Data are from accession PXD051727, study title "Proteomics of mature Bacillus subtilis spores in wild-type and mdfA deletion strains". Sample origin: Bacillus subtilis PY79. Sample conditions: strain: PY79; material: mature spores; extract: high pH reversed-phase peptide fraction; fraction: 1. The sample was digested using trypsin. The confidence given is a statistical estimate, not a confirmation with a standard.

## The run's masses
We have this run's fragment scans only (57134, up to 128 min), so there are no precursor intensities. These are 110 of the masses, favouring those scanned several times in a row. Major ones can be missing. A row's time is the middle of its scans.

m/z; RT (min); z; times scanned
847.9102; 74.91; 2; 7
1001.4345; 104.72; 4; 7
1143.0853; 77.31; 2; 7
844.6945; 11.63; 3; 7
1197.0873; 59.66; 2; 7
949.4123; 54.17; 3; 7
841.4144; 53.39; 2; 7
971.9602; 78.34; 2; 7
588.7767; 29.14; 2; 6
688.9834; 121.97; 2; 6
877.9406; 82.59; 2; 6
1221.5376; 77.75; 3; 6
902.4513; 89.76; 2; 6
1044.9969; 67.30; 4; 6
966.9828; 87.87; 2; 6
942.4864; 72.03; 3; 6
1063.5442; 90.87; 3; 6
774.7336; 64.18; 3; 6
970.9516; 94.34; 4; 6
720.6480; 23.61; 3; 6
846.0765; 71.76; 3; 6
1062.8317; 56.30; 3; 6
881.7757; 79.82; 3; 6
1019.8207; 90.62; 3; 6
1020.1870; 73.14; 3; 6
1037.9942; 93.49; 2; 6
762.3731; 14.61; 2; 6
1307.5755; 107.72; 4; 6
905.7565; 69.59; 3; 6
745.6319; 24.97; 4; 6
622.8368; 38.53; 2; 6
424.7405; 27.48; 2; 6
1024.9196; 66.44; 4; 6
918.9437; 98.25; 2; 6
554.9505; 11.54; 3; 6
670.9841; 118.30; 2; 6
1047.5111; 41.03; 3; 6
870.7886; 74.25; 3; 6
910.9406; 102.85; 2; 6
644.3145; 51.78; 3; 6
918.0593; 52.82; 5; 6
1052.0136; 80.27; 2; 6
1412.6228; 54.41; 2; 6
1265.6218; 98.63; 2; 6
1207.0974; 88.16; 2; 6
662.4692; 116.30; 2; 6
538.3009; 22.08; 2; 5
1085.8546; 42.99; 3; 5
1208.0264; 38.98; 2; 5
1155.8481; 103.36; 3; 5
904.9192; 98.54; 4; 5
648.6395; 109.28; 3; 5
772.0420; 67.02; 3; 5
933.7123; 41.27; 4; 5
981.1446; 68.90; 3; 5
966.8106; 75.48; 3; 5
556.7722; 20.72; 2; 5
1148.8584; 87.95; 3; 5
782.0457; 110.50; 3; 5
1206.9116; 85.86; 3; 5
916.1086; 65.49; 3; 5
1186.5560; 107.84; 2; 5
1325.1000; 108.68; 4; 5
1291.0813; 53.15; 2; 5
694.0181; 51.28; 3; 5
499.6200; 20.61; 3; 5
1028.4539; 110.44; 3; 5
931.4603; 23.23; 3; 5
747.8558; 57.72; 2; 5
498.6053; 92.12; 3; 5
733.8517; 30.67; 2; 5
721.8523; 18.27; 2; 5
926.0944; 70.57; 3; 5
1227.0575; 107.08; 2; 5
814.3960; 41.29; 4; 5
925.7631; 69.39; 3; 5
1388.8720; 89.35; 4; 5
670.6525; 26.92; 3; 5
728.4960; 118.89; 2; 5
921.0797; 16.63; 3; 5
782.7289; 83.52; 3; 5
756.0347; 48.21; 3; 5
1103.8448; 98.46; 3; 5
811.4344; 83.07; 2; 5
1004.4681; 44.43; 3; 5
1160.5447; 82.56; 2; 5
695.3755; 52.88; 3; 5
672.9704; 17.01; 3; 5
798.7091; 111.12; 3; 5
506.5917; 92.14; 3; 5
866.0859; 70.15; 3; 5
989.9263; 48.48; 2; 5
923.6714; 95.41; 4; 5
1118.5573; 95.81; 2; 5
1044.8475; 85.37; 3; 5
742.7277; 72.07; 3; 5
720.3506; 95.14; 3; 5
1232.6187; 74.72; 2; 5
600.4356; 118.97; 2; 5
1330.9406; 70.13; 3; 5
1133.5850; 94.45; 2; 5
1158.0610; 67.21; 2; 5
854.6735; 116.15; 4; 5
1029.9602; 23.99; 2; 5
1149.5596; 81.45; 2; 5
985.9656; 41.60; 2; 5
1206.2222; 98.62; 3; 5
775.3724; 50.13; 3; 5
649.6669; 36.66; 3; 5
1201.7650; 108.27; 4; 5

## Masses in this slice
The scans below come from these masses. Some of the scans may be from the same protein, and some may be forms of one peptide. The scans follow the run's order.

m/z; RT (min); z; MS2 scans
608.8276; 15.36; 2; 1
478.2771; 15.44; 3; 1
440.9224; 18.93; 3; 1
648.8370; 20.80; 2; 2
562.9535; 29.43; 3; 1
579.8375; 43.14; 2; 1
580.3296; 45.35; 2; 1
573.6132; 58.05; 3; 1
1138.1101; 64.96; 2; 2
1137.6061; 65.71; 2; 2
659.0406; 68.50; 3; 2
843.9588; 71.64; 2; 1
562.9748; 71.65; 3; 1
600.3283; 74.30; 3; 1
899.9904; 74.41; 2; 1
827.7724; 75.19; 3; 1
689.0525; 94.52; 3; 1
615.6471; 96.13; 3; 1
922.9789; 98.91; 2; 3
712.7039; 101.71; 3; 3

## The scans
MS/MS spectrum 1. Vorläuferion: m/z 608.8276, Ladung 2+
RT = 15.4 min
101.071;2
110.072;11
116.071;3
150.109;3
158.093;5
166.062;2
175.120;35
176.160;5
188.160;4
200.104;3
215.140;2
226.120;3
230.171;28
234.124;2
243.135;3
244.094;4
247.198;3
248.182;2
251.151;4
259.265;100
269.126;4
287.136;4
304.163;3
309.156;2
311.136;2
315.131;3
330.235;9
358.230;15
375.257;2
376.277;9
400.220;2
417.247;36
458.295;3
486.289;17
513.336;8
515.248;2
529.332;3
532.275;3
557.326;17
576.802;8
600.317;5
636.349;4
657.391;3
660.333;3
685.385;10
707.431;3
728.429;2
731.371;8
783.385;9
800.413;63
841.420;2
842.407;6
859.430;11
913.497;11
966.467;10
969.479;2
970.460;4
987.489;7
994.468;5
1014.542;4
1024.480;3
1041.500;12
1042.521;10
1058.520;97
Top candidate: [+229.1629]-QQAQDLER
Reliability: 0.99
Source protein: Rqc2 homolog RqcH (rqcH, O34693)
Labelled peaks: 101.071 is immonium Q; 158.093 is y1-NH3+; 175.120 is y1+; 200.104 is internal QA; 215.140 is internal LE-CO; 230.171 is cleaved tag; 243.135 is internal LE; 244.094 is internal QD; 287.136 is y2-NH3+; 304.163 is y2+; 315.131 is internal AQD; 330.235 is a1+; 358.230 is b1+; 400.220 is y3-NH3+; 417.247 is y3+; 458.295 is a2+; 486.289 is b2+; 515.248 is y4-NH3+; 529.332 is a3+; 532.275 is y4+; 557.326 is b3+; 600.317 is prec-NH3++; 657.391 is a4+; 660.333 is y5+; 685.385 is b4+; 731.371 is y6+; 783.385 is b5-NH3+; 800.413 is b5+; 841.420 is y7-H2O+; 842.407 is y7-NH3+; 859.430 is y7+; 913.497 is b6+

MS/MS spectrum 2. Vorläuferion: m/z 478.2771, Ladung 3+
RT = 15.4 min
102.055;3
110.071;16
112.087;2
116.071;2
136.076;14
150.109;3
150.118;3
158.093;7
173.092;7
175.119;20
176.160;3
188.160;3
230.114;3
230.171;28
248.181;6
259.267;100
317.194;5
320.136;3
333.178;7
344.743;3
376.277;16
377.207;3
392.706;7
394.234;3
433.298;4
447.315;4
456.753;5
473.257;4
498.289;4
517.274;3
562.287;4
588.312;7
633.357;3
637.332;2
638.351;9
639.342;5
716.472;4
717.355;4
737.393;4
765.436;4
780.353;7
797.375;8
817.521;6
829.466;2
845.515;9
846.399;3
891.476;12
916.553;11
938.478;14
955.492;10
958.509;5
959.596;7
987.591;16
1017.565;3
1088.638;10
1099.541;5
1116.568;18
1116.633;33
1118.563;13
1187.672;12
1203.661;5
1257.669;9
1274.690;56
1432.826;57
Top candidate: [+229.1629]-K[+229.1629]EEAAEAAR
Reliability: 0.99
Source protein: N-acetyl-alpha-D-glucosaminyl L-malate deacetylase 1 (bshB1, P42981)
Labelled peaks: 102.055 is immonium E; 112.087 is immonium R-NH3; 158.093 is y1-NH3+; 175.119 is y1+; 230.171 is cleaved tag; 317.194 is y3+; 517.274 is y5+; 588.312 is y6+; 716.472 is b2+; 717.355 is y7+; 817.521 is a3+; 845.515 is b3+; 846.399 is y8+; 916.553 is b4+; 959.596 is a5+; 987.591 is b5+; 1088.638 is a6+; 1116.633 is b6+; 1187.672 is b7+; 1432.826 is prec+

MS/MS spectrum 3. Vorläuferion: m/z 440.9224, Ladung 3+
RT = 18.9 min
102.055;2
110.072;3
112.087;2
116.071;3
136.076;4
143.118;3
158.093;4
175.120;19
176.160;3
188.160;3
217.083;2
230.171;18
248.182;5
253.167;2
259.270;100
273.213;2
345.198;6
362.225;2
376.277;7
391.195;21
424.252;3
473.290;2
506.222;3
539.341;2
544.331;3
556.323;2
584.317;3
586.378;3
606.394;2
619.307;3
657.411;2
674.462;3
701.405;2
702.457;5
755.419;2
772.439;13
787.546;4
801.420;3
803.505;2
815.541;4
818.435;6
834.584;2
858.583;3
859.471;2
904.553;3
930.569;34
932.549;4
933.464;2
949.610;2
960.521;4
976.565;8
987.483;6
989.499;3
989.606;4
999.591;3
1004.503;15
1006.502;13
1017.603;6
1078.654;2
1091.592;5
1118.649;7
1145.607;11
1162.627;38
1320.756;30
Top candidate: [+229.1629]-DK[+229.1629]LDSER
Reliability: 0.99
Source protein: Cytidylate kinase (cmk, P38493)
Labelled peaks: 102.055 is immonium E; 112.087 is immonium R-NH3; 158.093 is y1-NH3+; 175.120 is y1+; 230.171 is cleaved tag; 345.198 is b1+; 391.195 is y3+; 506.222 is y4+; 586.378 is internal K[+229.1629]LD; 619.307 is y5+; 674.462 is a2+; 702.457 is b2+; 787.546 is a3+; 815.541 is b3+; 930.569 is b4+; 976.565 is y6+; 989.606 is a5+; 999.591 is b5-H2O+; 1017.603 is b5+; 1320.756 is prec+

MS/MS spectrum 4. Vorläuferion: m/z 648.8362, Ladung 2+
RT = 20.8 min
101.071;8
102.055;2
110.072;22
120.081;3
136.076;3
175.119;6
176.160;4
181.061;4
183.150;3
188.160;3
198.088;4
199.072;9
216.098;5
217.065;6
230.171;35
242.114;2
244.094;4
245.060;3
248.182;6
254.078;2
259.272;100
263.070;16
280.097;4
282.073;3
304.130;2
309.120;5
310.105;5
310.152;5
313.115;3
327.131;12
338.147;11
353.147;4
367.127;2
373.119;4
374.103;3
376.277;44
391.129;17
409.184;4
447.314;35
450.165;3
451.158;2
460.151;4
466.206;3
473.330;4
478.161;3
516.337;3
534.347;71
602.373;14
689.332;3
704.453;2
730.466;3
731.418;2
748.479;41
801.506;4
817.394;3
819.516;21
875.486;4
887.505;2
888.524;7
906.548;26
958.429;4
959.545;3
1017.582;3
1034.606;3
Top candidate: M[+15.9949]DQSATLSAK[+229.1629]
Reliability: 0.99
Source protein: Ribosomal RNA small subunit methyltransferase H (rsmH, Q07876)
Labelled peaks: 101.071 is immonium Q; 198.088 is internal QS-H2O; 199.072 is b2-CH4SO+; 216.098 is internal QS; 230.171 is cleaved tag; 244.094 is internal DQ; 245.060 is b2-H2O+; 263.070 is b2+; 327.131 is b3-CH4SO+; 373.119 is b3-H2O+; 374.103 is b3-NH3+; 376.277 is y1+; 391.129 is b3+; 447.314 is y2+; 450.165 is a4+; 460.151 is b4-H2O+; 478.161 is b4+; 516.337 is y3-H2O+; 534.347 is y3+; 730.466 is y5-H2O+; 748.479 is y5+; 801.506 is y6-H2O+; 819.516 is y6+; 906.548 is y7+; 1017.582 is y8-NH3+; 1034.606 is y8+

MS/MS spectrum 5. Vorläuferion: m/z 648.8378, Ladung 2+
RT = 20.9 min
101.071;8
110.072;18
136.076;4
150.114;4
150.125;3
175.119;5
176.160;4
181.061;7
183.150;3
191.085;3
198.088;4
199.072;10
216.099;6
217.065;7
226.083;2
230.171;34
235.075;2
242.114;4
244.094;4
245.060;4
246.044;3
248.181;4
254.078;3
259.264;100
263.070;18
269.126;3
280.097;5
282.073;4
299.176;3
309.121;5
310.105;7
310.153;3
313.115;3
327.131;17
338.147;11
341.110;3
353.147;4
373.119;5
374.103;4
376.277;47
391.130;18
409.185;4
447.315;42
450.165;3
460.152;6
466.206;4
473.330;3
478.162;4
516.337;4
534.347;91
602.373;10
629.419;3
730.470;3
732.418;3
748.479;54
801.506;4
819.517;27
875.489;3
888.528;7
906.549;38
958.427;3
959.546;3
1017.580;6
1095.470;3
Same precursor as scan 4 and at about the same time. Shared peaks include that scan's b3+, b4+, y1+, y2+, y3+, y5+, y6+ and y7+.
Top candidate: M[+15.9949]DQSATLSAK[+229.1629]
Reliability: 0.99
Source protein: Ribosomal RNA small subunit methyltransferase H (rsmH, Q07876)
Labelled peaks: 101.071 is immonium Q; 198.088 is internal QS-H2O; 199.072 is b2-CH4SO+; 216.099 is internal QS; 230.171 is cleaved tag; 235.075 is a2+; 244.094 is internal DQ; 245.060 is b2-H2O+; 263.070 is b2+; 327.131 is b3-CH4SO+; 373.119 is b3-H2O+; 374.103 is b3-NH3+; 376.277 is y1+; 391.130 is b3+; 447.315 is y2+; 450.165 is a4+; 460.152 is b4-H2O+; 478.162 is b4+; 516.337 is y3-H2O+; 534.347 is y3+; 629.419 is y4-H2O+; 730.470 is y5-H2O+; 748.479 is y5+; 801.506 is y6-H2O+; 819.517 is y6+; 906.549 is y7+; 1017.580 is y8-NH3+

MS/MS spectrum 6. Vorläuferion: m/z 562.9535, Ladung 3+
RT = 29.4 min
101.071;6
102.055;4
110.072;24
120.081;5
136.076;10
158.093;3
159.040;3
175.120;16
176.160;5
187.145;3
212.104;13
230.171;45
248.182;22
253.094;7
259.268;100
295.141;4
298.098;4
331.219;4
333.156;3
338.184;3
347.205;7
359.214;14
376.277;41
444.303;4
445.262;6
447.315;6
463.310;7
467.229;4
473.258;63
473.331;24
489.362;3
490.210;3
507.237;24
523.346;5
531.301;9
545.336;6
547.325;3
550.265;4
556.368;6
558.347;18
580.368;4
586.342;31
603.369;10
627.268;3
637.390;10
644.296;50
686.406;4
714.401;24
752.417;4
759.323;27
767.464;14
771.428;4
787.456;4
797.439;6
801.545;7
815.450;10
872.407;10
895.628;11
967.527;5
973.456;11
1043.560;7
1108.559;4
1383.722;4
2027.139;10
Top candidate: [+229.1629]-ENLQTIDHC[+57.0215]ATR
Reliability: 0.99
Source protein: PTS system N-acetylglucosamine-specific EIICB component (nagP, O34521)
Labelled peaks: 101.071 is immonium Q; 102.055 is immonium E; 110.072 is immonium H; 158.093 is y1-NH3+; 175.120 is y1+; 230.171 is cleaved tag; 253.094 is internal DH; 298.098 is internal HC[+57.0215]; 331.219 is a1+; 347.205 is y3+; 359.214 is b1+; 445.262 is a2+; 467.229 is internal TIDH; 473.258 is b2+; 490.210 is y4-NH3+; 507.237 is y4+; 558.347 is a3+; 586.342 is b3+; 627.268 is y5-NH3+; 644.296 is y5+; 686.406 is a4+; 714.401 is b4+; 759.323 is y6+; 787.456 is a5+; 797.439 is b5-H2O+; 815.450 is b5+; 872.407 is y7+; 973.456 is y8+; 1043.560 is b7+

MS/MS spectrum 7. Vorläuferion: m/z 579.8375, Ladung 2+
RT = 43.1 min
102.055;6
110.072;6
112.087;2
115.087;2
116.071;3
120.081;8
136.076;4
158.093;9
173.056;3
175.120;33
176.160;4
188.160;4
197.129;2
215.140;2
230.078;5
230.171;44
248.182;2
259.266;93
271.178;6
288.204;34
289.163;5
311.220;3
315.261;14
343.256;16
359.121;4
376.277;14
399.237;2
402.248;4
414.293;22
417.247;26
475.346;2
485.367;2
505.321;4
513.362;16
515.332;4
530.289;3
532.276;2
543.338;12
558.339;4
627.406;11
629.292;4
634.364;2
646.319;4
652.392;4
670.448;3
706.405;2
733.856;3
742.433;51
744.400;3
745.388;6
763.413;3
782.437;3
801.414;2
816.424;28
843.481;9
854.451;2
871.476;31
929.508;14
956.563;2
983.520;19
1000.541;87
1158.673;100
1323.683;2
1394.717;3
Top candidate: [+229.1629]-IAVNDELR
Reliability: 0.99
Source protein: Ribosomal RNA small subunit methyltransferase H (rsmH, Q07876)
Labelled peaks: 102.055 is immonium E; 112.087 is immonium R-NH3; 158.093 is y1-NH3+; 175.120 is y1+; 230.171 is cleaved tag; 271.178 is y2-NH3+; 288.204 is y2+; 315.261 is a1+; 343.256 is b1+; 359.121 is internal NDE; 399.237 is y3-H2O+; 414.293 is b2+; 417.247 is y3+; 485.367 is a3+; 513.362 is b3+; 532.276 is y4+; 627.406 is b4+; 629.292 is y5-NH3+; 646.319 is y5+; 742.433 is b5+; 745.388 is y6+; 816.424 is y7+; 843.481 is a6+; 854.451 is b6-NH3+; 871.476 is b6+; 1158.673 is prec+

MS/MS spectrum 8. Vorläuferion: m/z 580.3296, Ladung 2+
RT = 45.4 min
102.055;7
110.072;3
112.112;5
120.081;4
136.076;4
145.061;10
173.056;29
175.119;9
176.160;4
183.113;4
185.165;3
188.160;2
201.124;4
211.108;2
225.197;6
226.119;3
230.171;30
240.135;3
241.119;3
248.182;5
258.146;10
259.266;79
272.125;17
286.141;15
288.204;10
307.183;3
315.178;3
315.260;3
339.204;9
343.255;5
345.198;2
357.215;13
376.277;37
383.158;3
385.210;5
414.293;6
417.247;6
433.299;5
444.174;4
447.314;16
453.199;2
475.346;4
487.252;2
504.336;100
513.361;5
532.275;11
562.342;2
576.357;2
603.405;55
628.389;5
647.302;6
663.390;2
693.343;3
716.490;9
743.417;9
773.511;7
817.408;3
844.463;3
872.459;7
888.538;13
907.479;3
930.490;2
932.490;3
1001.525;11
Relative to scan 7, the neutral mass is about 0.98 Da heavier. The peaks in common include scan 7's b1+, b2+, b3+, y1+, y2+, y3+ and y4+. Shifted by that mass: that scan's b4+ to 628.389, b5+ to 743.417, b6+ to 872.459, y5+ to 647.302, y7+ to 817.408.
Top candidate: [+229.1629]-IAVN[+0.9840]DELR
Reliability: 0.90
Source protein: Ribosomal RNA small subunit methyltransferase H (rsmH, Q07876)
Labelled peaks: 102.055 is immonium E; 175.119 is y1+; 230.171 is cleaved tag; 288.204 is y2+; 315.260 is a1+; 343.255 is b1+; 414.293 is b2+; 417.247 is y3+; 513.361 is b3+; 532.275 is y4+; 628.389 is b4+; 647.302 is y5+; 743.417 is b5+; 817.408 is y7+; 844.463 is a6+; 872.459 is b6+

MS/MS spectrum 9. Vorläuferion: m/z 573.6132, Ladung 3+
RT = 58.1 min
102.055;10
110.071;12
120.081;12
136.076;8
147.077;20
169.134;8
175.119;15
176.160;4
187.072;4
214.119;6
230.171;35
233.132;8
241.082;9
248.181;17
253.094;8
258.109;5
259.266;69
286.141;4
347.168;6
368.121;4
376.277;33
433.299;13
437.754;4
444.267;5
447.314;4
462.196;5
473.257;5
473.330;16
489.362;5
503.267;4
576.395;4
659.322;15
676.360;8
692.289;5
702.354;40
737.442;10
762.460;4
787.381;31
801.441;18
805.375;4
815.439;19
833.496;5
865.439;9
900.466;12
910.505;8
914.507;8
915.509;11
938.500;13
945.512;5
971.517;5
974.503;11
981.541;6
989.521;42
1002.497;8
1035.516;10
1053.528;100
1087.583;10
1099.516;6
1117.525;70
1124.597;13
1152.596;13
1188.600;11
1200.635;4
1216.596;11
Top candidate: [+229.1629]-M[+15.9949]LM[+15.9949]LDHDVLGGEQ
Reliability: 0.90
Source protein: N-acetyl-alpha-D-glucosaminyl L-malate deacetylase 1 (bshB1, P42981)
Labelled peaks: 102.055 is immonium E; 110.071 is immonium H; 147.077 is y1+; 230.171 is cleaved tag; 258.109 is y2-H2O+; 801.441 is b5-CH4SO+; 865.439 is b5+; 938.500 is b6-CH4SO+; 974.503 is a6+; 1002.497 is b6+; 1053.528 is b7-CH4SO+; 1099.516 is b7-H2O+; 1117.525 is b7+; 1152.596 is b8-CH4SO+; 1188.600 is a8+; 1216.596 is b8+

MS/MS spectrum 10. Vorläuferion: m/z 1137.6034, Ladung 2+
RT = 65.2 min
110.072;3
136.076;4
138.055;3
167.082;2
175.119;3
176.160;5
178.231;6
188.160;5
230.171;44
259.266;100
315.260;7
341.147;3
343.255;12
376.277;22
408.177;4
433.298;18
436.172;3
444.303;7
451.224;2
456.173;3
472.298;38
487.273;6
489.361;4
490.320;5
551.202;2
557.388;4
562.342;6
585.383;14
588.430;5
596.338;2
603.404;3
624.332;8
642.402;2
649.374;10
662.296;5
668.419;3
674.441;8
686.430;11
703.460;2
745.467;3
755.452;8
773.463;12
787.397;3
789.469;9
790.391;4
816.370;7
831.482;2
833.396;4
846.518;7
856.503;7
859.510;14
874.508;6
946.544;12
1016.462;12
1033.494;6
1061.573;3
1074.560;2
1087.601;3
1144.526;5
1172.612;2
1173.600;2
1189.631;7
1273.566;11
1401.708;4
Top candidate: [+229.1629]-LEITSTPNQDSPLSEGK[+229.1629]
Reliability: 0.90
Source protein: Superoxide dismutase [Mn] (sodA, P54375)
Labelled peaks: 230.171 is cleaved tag; 315.260 is a1+; 343.255 is b1+; 376.277 is y1+; 433.298 is y2+; 444.303 is a2+; 472.298 is b2+; 557.388 is a3+; 562.342 is y3+; 585.383 is b3+; 649.374 is y4+; 668.419 is b4-H2O+; 686.430 is b4+; 745.467 is a5+; 755.452 is b5-H2O+; 773.463 is b5+; 846.518 is a6+; 856.503 is b6-H2O+; 859.510 is y6+; 874.508 is b6+; 946.544 is y7+; 1061.573 is y8+; 1172.612 is y9-NH3+; 1189.631 is y9+

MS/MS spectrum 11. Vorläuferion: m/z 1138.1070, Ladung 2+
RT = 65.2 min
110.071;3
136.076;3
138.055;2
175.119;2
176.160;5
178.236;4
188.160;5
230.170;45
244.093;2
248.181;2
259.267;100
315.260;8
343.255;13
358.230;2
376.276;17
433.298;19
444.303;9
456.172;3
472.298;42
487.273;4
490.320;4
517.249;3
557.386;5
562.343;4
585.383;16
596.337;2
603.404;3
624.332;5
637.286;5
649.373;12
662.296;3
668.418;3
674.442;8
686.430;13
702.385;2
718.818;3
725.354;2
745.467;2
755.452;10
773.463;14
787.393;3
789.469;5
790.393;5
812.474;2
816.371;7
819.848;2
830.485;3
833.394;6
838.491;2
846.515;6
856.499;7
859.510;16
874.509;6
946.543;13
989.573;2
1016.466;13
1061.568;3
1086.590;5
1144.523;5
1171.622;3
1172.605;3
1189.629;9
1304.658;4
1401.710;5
Against scan 10, the neutral mass is about 1.01 Da heavier. The peaks in common include that scan's y1+, y2+, y3+, y4+, y6+, y7+, y8+ and y9+.
Top candidate: [+229.1629]-LEITSTPN[+0.9840]QDSPLSEGK[+229.1629]
Reliability: 0.99
Source protein: Superoxide dismutase [Mn] (sodA, P54375)
Labelled peaks: 230.170 is cleaved tag; 244.093 is internal N[+0.9840]Q; 315.260 is a1+; 343.255 is b1+; 376.276 is y1+; 433.298 is y2+; 444.303 is a2+; 456.172 is internal PN[+0.9840]QD; 472.298 is b2+; 557.386 is a3+; 562.343 is y3+; 585.383 is b3+; 649.373 is y4+; 668.418 is b4-H2O+; 686.430 is b4+; 745.467 is a5+; 755.452 is b5-H2O+; 773.463 is b5+; 846.515 is a6+; 856.499 is b6-H2O+; 859.510 is y6+; 874.509 is b6+; 946.543 is y7+; 1061.568 is y8+; 1086.590 is b8+; 1171.622 is y9-H2O+; 1172.605 is y9-NH3+; 1189.629 is y9+; 1304.658 is y10+; 1401.710 is y11+

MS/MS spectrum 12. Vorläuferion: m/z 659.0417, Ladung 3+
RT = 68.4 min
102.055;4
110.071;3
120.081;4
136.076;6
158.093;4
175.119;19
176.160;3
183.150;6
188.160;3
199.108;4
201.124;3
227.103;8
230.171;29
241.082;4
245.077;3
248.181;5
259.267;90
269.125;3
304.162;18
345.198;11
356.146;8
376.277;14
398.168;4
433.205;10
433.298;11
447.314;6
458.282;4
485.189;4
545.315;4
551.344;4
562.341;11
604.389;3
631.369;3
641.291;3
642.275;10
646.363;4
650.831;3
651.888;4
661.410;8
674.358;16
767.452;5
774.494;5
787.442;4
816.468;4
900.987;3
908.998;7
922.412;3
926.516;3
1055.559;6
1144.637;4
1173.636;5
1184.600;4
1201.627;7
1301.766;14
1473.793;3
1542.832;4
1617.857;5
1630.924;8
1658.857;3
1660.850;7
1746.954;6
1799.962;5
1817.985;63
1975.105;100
Top candidate: [+229.1629]-DISEIREELVEGK[+229.1629]
Reliability: 0.99
Source protein: Rqc2 homolog RqcH (rqcH, O34693)
Labelled peaks: 102.055 is immonium E; 230.171 is cleaved tag; 345.198 is b1+; 376.277 is y1+; 433.298 is y2+; 458.282 is b2+; 545.315 is b3+; 562.341 is y3+; 646.363 is a4+; 661.410 is y4+; 674.358 is b4+; 774.494 is y5+; 787.442 is b5+; 926.516 is b6-NH3+; 1055.559 is b7-NH3+; 1173.636 is a8+; 1184.600 is b8-NH3+; 1201.627 is b8+; 1301.766 is y9+; 1542.832 is b11+; 1630.924 is y12+; 1975.105 is prec+

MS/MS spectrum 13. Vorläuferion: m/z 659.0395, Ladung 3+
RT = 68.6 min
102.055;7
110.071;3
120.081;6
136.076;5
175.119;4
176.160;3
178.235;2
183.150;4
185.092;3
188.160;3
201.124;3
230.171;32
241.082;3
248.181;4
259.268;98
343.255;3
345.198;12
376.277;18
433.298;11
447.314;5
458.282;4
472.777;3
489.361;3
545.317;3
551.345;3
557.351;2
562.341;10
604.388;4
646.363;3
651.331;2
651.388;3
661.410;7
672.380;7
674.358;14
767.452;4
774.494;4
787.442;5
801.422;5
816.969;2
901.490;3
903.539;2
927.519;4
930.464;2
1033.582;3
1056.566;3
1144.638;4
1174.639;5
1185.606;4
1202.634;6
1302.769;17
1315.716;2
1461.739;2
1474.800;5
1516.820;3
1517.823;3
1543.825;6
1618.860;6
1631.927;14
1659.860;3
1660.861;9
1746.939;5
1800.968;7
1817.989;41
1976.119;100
Same precursor as scan 12 and at about the same time. The peaks in common include scan 12's b3+, b4+, b5+, y1+, y2+, y3+, y4+ and y5+.
Top candidate: [+229.1629]-DISEIREELVEGK[+229.1629]
Reliability: 0.99
Source protein: Rqc2 homolog RqcH (rqcH, O34693)
Labelled peaks: 102.055 is immonium E; 230.171 is cleaved tag; 345.198 is b1+; 376.277 is y1+; 433.298 is y2+; 458.282 is b2+; 545.317 is b3+; 562.341 is y3+; 646.363 is a4+; 651.388 is y9++; 661.410 is y4+; 674.358 is b4+; 774.494 is y5+; 787.442 is b5+; 903.539 is y6+

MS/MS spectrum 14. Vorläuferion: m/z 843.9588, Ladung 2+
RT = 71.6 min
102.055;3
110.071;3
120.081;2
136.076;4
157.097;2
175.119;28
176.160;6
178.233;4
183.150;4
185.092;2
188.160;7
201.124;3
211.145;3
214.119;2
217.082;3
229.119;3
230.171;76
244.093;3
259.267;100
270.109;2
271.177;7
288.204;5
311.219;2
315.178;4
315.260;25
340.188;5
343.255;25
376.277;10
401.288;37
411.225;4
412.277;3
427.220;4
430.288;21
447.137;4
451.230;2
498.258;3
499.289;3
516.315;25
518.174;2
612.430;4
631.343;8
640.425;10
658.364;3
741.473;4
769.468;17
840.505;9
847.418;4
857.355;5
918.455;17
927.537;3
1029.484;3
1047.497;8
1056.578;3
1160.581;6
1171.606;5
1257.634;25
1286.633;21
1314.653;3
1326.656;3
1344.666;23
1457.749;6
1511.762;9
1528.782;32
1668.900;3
Top candidate: [+229.1629]-ISPLEASEDDILR
Reliability: 0.99
Source protein: Rqc2 homolog RqcH (rqcH, O34693)
Labelled peaks: 102.055 is immonium E; 157.097 is internal SP-CO; 175.119 is y1+; 183.150 is internal PL-CO; 185.092 is internal SP; 201.124 is internal DI-CO; 211.145 is internal PL; 217.082 is internal SE; 229.119 is internal DI; 230.171 is cleaved tag; 271.177 is y2-NH3+; 288.204 is y2+; 315.260 is a1+; 340.188 is internal PLE; 343.255 is b1+; 401.288 is y3+; 411.225 is internal PLEA; 412.277 is b2-H2O+; 427.220 is internal SPLE; 430.288 is b2+; 447.137 is internal SEDD; 498.258 is internal PLEAS; 499.289 is y4-NH3+; 516.315 is y4+; 612.430 is a4+; 631.343 is y5+; 640.425 is b4+; 741.473 is a5+; 769.468 is b5+; 840.505 is b6+; 847.418 is y7+; 918.455 is y8+; 927.537 is b7+; 1029.484 is y9-H2O+; 1047.497 is y9+; 1056.578 is b8+; 1160.581 is y10+; 1171.606 is b9+; 1257.634 is y11+; 1286.633 is b10+; 1326.656 is y12-H2O+; 1344.666 is y12+

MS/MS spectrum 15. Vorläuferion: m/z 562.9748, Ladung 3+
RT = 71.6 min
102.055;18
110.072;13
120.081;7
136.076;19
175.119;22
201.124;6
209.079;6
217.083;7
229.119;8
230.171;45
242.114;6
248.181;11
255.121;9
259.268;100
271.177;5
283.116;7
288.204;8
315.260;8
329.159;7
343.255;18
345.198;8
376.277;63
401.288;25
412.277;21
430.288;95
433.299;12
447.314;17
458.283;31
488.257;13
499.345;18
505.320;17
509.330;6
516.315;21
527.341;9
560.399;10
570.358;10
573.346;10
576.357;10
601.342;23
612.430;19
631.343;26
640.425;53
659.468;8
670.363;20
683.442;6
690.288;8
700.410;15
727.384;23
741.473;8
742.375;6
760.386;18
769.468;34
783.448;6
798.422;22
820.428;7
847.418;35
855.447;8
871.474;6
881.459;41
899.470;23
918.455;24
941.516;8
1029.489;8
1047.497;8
The same neutral mass as scan 14, at another charge and at about the same time. Recurring here: scan 14's y1+, y2+, y3+, y4+, y5+, y7+, y8+ and y9+.
Top candidate: [+229.1629]-ISPLEASEDDILR
Reliability: 0.99
Source protein: Rqc2 homolog RqcH (rqcH, O34693)
Labelled peaks: 102.055 is immonium E; 175.119 is y1+; 230.171 is cleaved tag; 271.177 is y2-NH3+; 288.204 is y2+; 315.260 is a1+; 343.255 is b1+; 401.288 is y3+; 412.277 is b2-H2O+; 430.288 is b2+; 499.345 is a3+; 509.330 is b3-H2O+; 516.315 is y4+; 527.341 is b3+; 612.430 is a4+; 631.343 is y5+; 640.425 is b4+; 741.473 is a5+; 742.375 is y6-H2O+; 760.386 is y6+; 769.468 is b5+; 847.418 is y7+; 918.455 is y8+; 1029.489 is y9-H2O+; 1047.497 is y9+

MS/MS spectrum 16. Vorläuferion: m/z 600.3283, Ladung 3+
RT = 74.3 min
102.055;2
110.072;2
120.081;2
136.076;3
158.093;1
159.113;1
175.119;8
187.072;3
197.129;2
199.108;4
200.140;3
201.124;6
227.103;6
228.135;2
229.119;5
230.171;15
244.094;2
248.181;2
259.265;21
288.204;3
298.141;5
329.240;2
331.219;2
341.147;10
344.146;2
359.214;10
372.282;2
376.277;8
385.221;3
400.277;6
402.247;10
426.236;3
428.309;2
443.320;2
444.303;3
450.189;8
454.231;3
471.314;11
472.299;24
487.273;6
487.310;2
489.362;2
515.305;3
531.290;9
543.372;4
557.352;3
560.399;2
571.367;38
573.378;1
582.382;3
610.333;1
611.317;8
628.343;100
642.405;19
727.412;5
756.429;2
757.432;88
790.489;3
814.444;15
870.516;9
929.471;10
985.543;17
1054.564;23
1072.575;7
Top candidate: [+229.1629]-ELVADLDSVPENIR
Reliability: 0.99
Source protein: Superoxide dismutase [Mn] (sodA, P54375)
Labelled peaks: 102.055 is immonium E; 158.093 is y1-NH3+; 175.119 is y1+; 187.072 is internal AD; 197.129 is internal VP; 199.108 is internal PE-CO; 200.140 is internal NI-CO; 201.124 is internal DL-CO; 227.103 is internal PE; 228.135 is internal NI; 229.119 is internal DL; 230.171 is cleaved tag; 244.094 is internal EN; 288.204 is y2+; 331.219 is a1+; 341.147 is internal PEN; 344.146 is internal DLD; 359.214 is b1+; 385.221 is y3-NH3+; 402.247 is y3+; 444.303 is a2+; 454.231 is internal PENI; 472.299 is b2+; 531.290 is y4+; 543.372 is a3+; 571.367 is b3+; 610.333 is y5-H2O+; 611.317 is y5-NH3+; 628.343 is y5+; 642.405 is b4+; 727.412 is y6+; 757.432 is b5+; 814.444 is y7+; 870.516 is b6+; 929.471 is y8+; 985.543 is b7+; 1054.564 is b8-H2O+; 1072.575 is b8+

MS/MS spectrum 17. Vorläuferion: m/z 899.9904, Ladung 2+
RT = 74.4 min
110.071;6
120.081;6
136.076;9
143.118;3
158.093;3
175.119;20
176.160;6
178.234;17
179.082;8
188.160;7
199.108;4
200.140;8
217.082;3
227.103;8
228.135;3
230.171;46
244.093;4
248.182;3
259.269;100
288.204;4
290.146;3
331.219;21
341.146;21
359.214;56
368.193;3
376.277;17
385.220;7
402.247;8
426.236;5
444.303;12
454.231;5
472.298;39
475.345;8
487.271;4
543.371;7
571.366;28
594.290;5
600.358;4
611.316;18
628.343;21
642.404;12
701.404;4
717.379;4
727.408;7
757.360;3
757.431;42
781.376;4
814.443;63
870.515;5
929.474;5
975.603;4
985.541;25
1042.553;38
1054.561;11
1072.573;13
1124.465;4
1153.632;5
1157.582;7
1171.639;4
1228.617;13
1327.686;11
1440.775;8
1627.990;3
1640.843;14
The same neutral mass as scan 16, at another charge and at about the same time. Recurring here: that scan's b8+, y1+, y2+, y3+, y5+, y6+, y7+ and y8+.
Top candidate: [+229.1629]-ELVADLDSVPENIR
Reliability: 0.99
Source protein: Superoxide dismutase [Mn] (sodA, P54375)
Labelled peaks: 158.093 is y1-NH3+; 175.119 is y1+; 199.108 is internal PE-CO; 200.140 is internal NI-CO; 227.103 is internal PE; 228.135 is internal NI; 230.171 is cleaved tag; 244.093 is internal EN; 288.204 is y2+; 331.219 is a1+; 341.146 is internal PEN; 359.214 is b1+; 385.220 is y3-NH3+; 402.247 is y3+; 444.303 is a2+; 454.231 is internal PENI; 472.298 is b2+; 543.371 is a3+; 571.366 is b3+; 611.316 is y5-NH3+; 628.343 is y5+; 642.404 is b4+; 727.408 is y6+; 757.431 is b5+; 814.443 is y7+; 870.515 is b6+; 929.474 is y8+; 985.541 is b7+; 1042.553 is y9+; 1054.561 is b8-H2O+; 1072.573 is b8+; 1153.632 is b9-H2O+; 1157.582 is y10+; 1171.639 is b9+; 1228.617 is y11+; 1327.686 is y12+; 1440.775 is y13+

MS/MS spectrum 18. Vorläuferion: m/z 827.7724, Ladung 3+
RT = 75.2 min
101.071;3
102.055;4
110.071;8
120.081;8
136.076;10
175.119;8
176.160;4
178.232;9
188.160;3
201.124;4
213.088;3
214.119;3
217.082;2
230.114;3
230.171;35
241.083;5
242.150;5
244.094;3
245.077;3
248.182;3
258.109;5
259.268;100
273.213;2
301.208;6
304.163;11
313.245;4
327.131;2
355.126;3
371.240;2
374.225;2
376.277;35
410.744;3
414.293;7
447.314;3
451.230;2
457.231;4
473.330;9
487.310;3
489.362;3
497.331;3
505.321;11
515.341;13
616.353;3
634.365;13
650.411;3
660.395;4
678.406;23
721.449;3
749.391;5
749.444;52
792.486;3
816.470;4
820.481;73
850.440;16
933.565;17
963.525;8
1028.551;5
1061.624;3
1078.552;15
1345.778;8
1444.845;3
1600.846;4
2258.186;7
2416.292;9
Top candidate: [+229.1629]-AITYAALQENVDLTDEEK[+229.1629]
Reliability: 0.99
Source protein: Cytidylate kinase (cmk, P38493)
Labelled peaks: 101.071 is immonium Q; 102.055 is immonium E; 136.076 is immonium Y; 214.119 is internal NV; 217.082 is internal TD; 230.114 is internal QE-CO; 230.171 is cleaved tag; 242.150 is internal LQ; 244.094 is internal EN; 245.077 is internal DE; 258.109 is internal QE; 273.213 is a1+; 301.208 is b1+; 376.277 is y1+; 414.293 is b2+; 487.310 is y2-H2O+; 497.331 is b3-H2O+; 505.321 is y2+; 515.341 is b3+; 616.353 is y3-H2O+; 634.365 is y3+; 650.411 is a4+; 660.395 is b4-H2O+; 678.406 is b4+; 721.449 is a5+; 749.391 is y4+; 749.444 is b5+; 792.486 is a6+; 820.481 is b6+; 850.440 is y5+; 933.565 is b7+; 963.525 is y6+; 1061.624 is b8+; 1078.552 is y7+

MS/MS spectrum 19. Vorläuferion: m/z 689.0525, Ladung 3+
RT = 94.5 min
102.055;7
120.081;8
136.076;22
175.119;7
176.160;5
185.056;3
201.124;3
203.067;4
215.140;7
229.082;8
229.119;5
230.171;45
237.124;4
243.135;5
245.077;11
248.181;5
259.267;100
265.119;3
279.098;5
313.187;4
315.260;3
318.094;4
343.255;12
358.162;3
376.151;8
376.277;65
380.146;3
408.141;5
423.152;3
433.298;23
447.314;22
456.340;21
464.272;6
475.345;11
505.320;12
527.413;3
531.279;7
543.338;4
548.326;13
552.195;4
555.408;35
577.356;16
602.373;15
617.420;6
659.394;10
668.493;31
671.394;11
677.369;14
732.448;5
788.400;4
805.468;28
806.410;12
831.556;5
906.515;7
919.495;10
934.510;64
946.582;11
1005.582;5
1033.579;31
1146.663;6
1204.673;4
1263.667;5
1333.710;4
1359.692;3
Top candidate: [+229.1629]-YALIDEVILEEDGK[+229.1629]
Reliability: 0.99
Source protein: tRNA (adenine(22)-N(1))-methyltransferase (trmK, P54471)
Labelled peaks: 102.055 is immonium E; 136.076 is immonium Y; 230.171 is cleaved tag; 358.162 is internal IDE; 376.277 is y1+; 433.298 is y2+; 464.272 is b2+; 548.326 is y3+; 577.356 is b3+; 677.369 is y4+; 788.400 is y5-H2O+; 805.468 is b5+; 806.410 is y5+; 906.515 is a6+; 919.495 is y6+; 934.510 is b6+; 1005.582 is a7+; 1033.579 is b7+; 1146.663 is b8+

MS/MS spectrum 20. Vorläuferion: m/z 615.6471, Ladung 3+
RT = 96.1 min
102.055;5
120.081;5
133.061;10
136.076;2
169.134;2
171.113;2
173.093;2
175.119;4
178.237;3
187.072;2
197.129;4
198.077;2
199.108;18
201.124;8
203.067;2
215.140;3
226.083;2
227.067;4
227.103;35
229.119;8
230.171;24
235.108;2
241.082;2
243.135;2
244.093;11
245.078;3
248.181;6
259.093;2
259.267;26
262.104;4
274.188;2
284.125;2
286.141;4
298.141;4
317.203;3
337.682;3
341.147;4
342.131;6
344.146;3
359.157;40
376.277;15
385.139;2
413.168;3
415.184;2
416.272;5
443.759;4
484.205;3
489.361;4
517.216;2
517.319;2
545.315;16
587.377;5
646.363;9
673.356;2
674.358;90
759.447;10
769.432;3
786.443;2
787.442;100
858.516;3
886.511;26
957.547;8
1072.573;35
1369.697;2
Top candidate: [+229.1629]-SVEELVADLDSVPEN
Reliability: 0.99
Source protein: Superoxide dismutase [Mn] (sodA, P54375)
Labelled peaks: 102.055 is immonium E; 133.061 is y1+; 169.134 is internal VP-CO; 171.113 is internal VA; 187.072 is internal AD; 197.129 is internal VP; 199.108 is internal PE-CO; 201.124 is internal VE-CO; 203.067 is internal DS; 215.140 is internal EL-CO; 227.103 is internal PE; 229.119 is internal VE; 230.171 is cleaved tag; 241.082 is internal EE-H2O; 243.135 is internal EL; 244.093 is y2-H2O+; 245.078 is y2-NH3+; 259.093 is internal EE; 262.104 is y2+; 286.141 is internal VAD; 317.203 is b1+; 341.147 is y3-H2O+; 342.131 is y3-NH3+; 344.146 is internal DLD; 359.157 is y3+; 415.184 is internal ADLD; 416.272 is b2+; 517.319 is a3+; 545.315 is b3+; 646.363 is a4+; 674.358 is b4+; 759.447 is a5+; 769.432 is b5-H2O+; 787.442 is b5+; 858.516 is a6+; 886.511 is b6+; 957.547 is b7+; 1072.573 is b8+; 1369.697 is b11-H2O+

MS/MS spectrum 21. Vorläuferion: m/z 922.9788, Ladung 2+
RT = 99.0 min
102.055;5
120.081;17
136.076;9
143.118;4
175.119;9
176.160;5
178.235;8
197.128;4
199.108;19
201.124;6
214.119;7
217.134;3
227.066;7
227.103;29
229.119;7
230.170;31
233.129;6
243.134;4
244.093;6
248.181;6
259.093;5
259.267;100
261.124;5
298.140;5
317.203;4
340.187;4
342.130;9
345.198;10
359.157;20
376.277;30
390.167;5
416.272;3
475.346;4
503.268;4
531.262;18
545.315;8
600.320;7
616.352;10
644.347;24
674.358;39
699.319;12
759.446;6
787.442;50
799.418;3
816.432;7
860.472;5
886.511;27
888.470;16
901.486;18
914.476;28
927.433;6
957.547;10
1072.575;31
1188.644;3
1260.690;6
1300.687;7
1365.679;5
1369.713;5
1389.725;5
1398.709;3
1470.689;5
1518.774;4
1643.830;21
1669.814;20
The same neutral mass as scan 20, at another charge, but 3 min later. Recurring here: that scan's b2+, b3+, b4+, b5+, b6+, b7+, b8+ and y3+.
Top candidate: [+229.1629]-SVEELVADLDSVPEN
Reliability: 0.90
Source protein: Superoxide dismutase [Mn] (sodA, P54375)
Labelled peaks: 102.055 is immonium E; 230.170 is cleaved tag; 244.093 is y2-H2O+; 317.203 is b1+; 342.130 is y3-NH3+; 359.157 is y3+; 416.272 is b2+; 545.315 is b3+; 674.358 is b4+; 759.446 is a5+; 787.442 is b5+; 886.511 is b6+; 957.547 is b7+; 1072.575 is b8+; 1300.687 is b10+; 1369.713 is b11-H2O+

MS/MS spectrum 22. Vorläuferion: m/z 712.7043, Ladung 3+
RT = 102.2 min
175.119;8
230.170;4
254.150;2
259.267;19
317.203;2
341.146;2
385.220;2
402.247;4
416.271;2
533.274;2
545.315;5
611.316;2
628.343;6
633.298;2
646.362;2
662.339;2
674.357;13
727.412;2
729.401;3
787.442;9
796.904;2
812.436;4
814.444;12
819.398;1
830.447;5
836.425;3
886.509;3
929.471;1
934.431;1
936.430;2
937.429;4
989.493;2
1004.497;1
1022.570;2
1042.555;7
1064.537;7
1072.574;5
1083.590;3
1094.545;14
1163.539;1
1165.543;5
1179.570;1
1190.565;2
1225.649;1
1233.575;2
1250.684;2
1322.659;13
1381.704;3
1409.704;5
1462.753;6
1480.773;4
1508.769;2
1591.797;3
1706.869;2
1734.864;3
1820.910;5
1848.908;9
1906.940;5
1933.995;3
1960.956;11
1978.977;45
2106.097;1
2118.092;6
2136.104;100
Compared with scan 21, the neutral mass is about 291.15 Da heavier. Shared peaks include scan 21's b1+, b2+, b3+, b4+, b5+ and b6+.
Top candidate: [+229.1629]-SVEELVADLDSVPENIR with a sodium ion in place of a proton (+21.982 Da) (unlocalised)
Reliability: 0.90
Source protein: Superoxide dismutase [Mn] (sodA, P54375)
Labelled peaks: 175.119 is y1+; 230.170 is cleaved tag; 317.203 is b1+; 341.146 is internal PEN; 385.220 is y3-NH3+; 402.247 is y3+; 416.271 is b2+; 545.315 is b3+; 611.316 is y5-NH3+; 628.343 is y5+; 646.362 is a4+; 674.357 is b4+; 727.412 is y6+; 787.442 is b5+; 814.444 is y7+; 886.509 is b6+; 929.471 is y8+; 1042.555 is y9+; 1179.570 is y10+; 1233.575 is y11-NH3+; 1322.659 is b10+; 1381.704 is a11+; 1409.704 is b11+; 1462.753 is y13+; 1480.773 is a12+; 1508.769 is b12+; 1591.797 is y14+; 1706.869 is a14+; 1734.864 is b14+; 1820.910 is a15+; 1848.908 is b15+; 2136.104 is prec+

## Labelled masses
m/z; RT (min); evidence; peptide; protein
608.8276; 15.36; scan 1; [+229.1629]-QQAQDLER; rqcH
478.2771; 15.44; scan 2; [+229.1629]-K[+229.1629]EEAAEAAR; bshB1
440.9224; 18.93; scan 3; [+229.1629]-DK[+229.1629]LDSER; cmk
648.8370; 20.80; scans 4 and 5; M[+15.9949]DQSATLSAK[+229.1629]; rsmH
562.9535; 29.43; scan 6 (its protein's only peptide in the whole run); [+229.1629]-ENLQTIDHC[+57.0215]ATR; nagP (rests on one peptide)
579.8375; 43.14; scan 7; [+229.1629]-IAVNDELR; rsmH
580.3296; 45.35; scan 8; [+229.1629]-IAVN[+0.9840]DELR; rsmH
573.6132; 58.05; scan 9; [+229.1629]-M[+15.9949]LM[+15.9949]LDHDVLGGEQ; bshB1
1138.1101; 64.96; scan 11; [+229.1629]-LEITSTPN[+0.9840]QDSPLSEGK[+229.1629]; sodA
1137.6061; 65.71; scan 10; [+229.1629]-LEITSTPNQDSPLSEGK[+229.1629]; sodA
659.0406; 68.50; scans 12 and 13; [+229.1629]-DISEIREELVEGK[+229.1629]; rqcH
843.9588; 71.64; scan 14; [+229.1629]-ISPLEASEDDILR; rqcH
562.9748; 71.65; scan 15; [+229.1629]-ISPLEASEDDILR; rqcH
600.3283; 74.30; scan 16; [+229.1629]-ELVADLDSVPENIR; sodA
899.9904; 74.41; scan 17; [+229.1629]-ELVADLDSVPENIR; sodA
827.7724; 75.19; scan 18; [+229.1629]-AITYAALQENVDLTDEEK[+229.1629]; cmk
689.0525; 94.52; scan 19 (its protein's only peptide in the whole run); [+229.1629]-YALIDEVILEEDGK[+229.1629]; trmK (rests on one peptide)
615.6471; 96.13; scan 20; [+229.1629]-SVEELVADLDSVPEN; sodA
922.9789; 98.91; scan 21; [+229.1629]-SVEELVADLDSVPEN; sodA
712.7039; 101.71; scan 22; [+229.1629]-SVEELVADLDSVPENIR + a sodium ion in place of a proton (+21.982 Da) (site open); sodA

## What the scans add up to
- Scans 1, 12, 13, 14 and 15: 3 peptides of Rqc2 homolog RqcH (rqcH, O34693). These scans cover residues 171-183, 289-296 and 418-430 of its 570 residues.
- Scans 2 and 9: 2 peptides of N-acetyl-alpha-D-glucosaminyl L-malate deacetylase 1 (bshB1, P42981). These scans cover residues 54-62 and 224-236 of its 236 residues.
- Scans 3 and 18: 2 peptides of Cytidylate kinase (cmk, P38493). These scans cover residues 41-58 and 181-187 of its 224 residues.
- Scans 4, 5, 7 and 8: 2 peptides of Ribosomal RNA small subunit methyltransferase H (rsmH, Q07876). These scans cover residues 127-136 and 211-218 of its 311 residues.
- Scans 10, 11, 16, 17, 20, 21 and 22: 4 peptides of Superoxide dismutase [Mn] (sodA, P54375). These scans cover residues 53-69 and 141-157 of its 202 residues.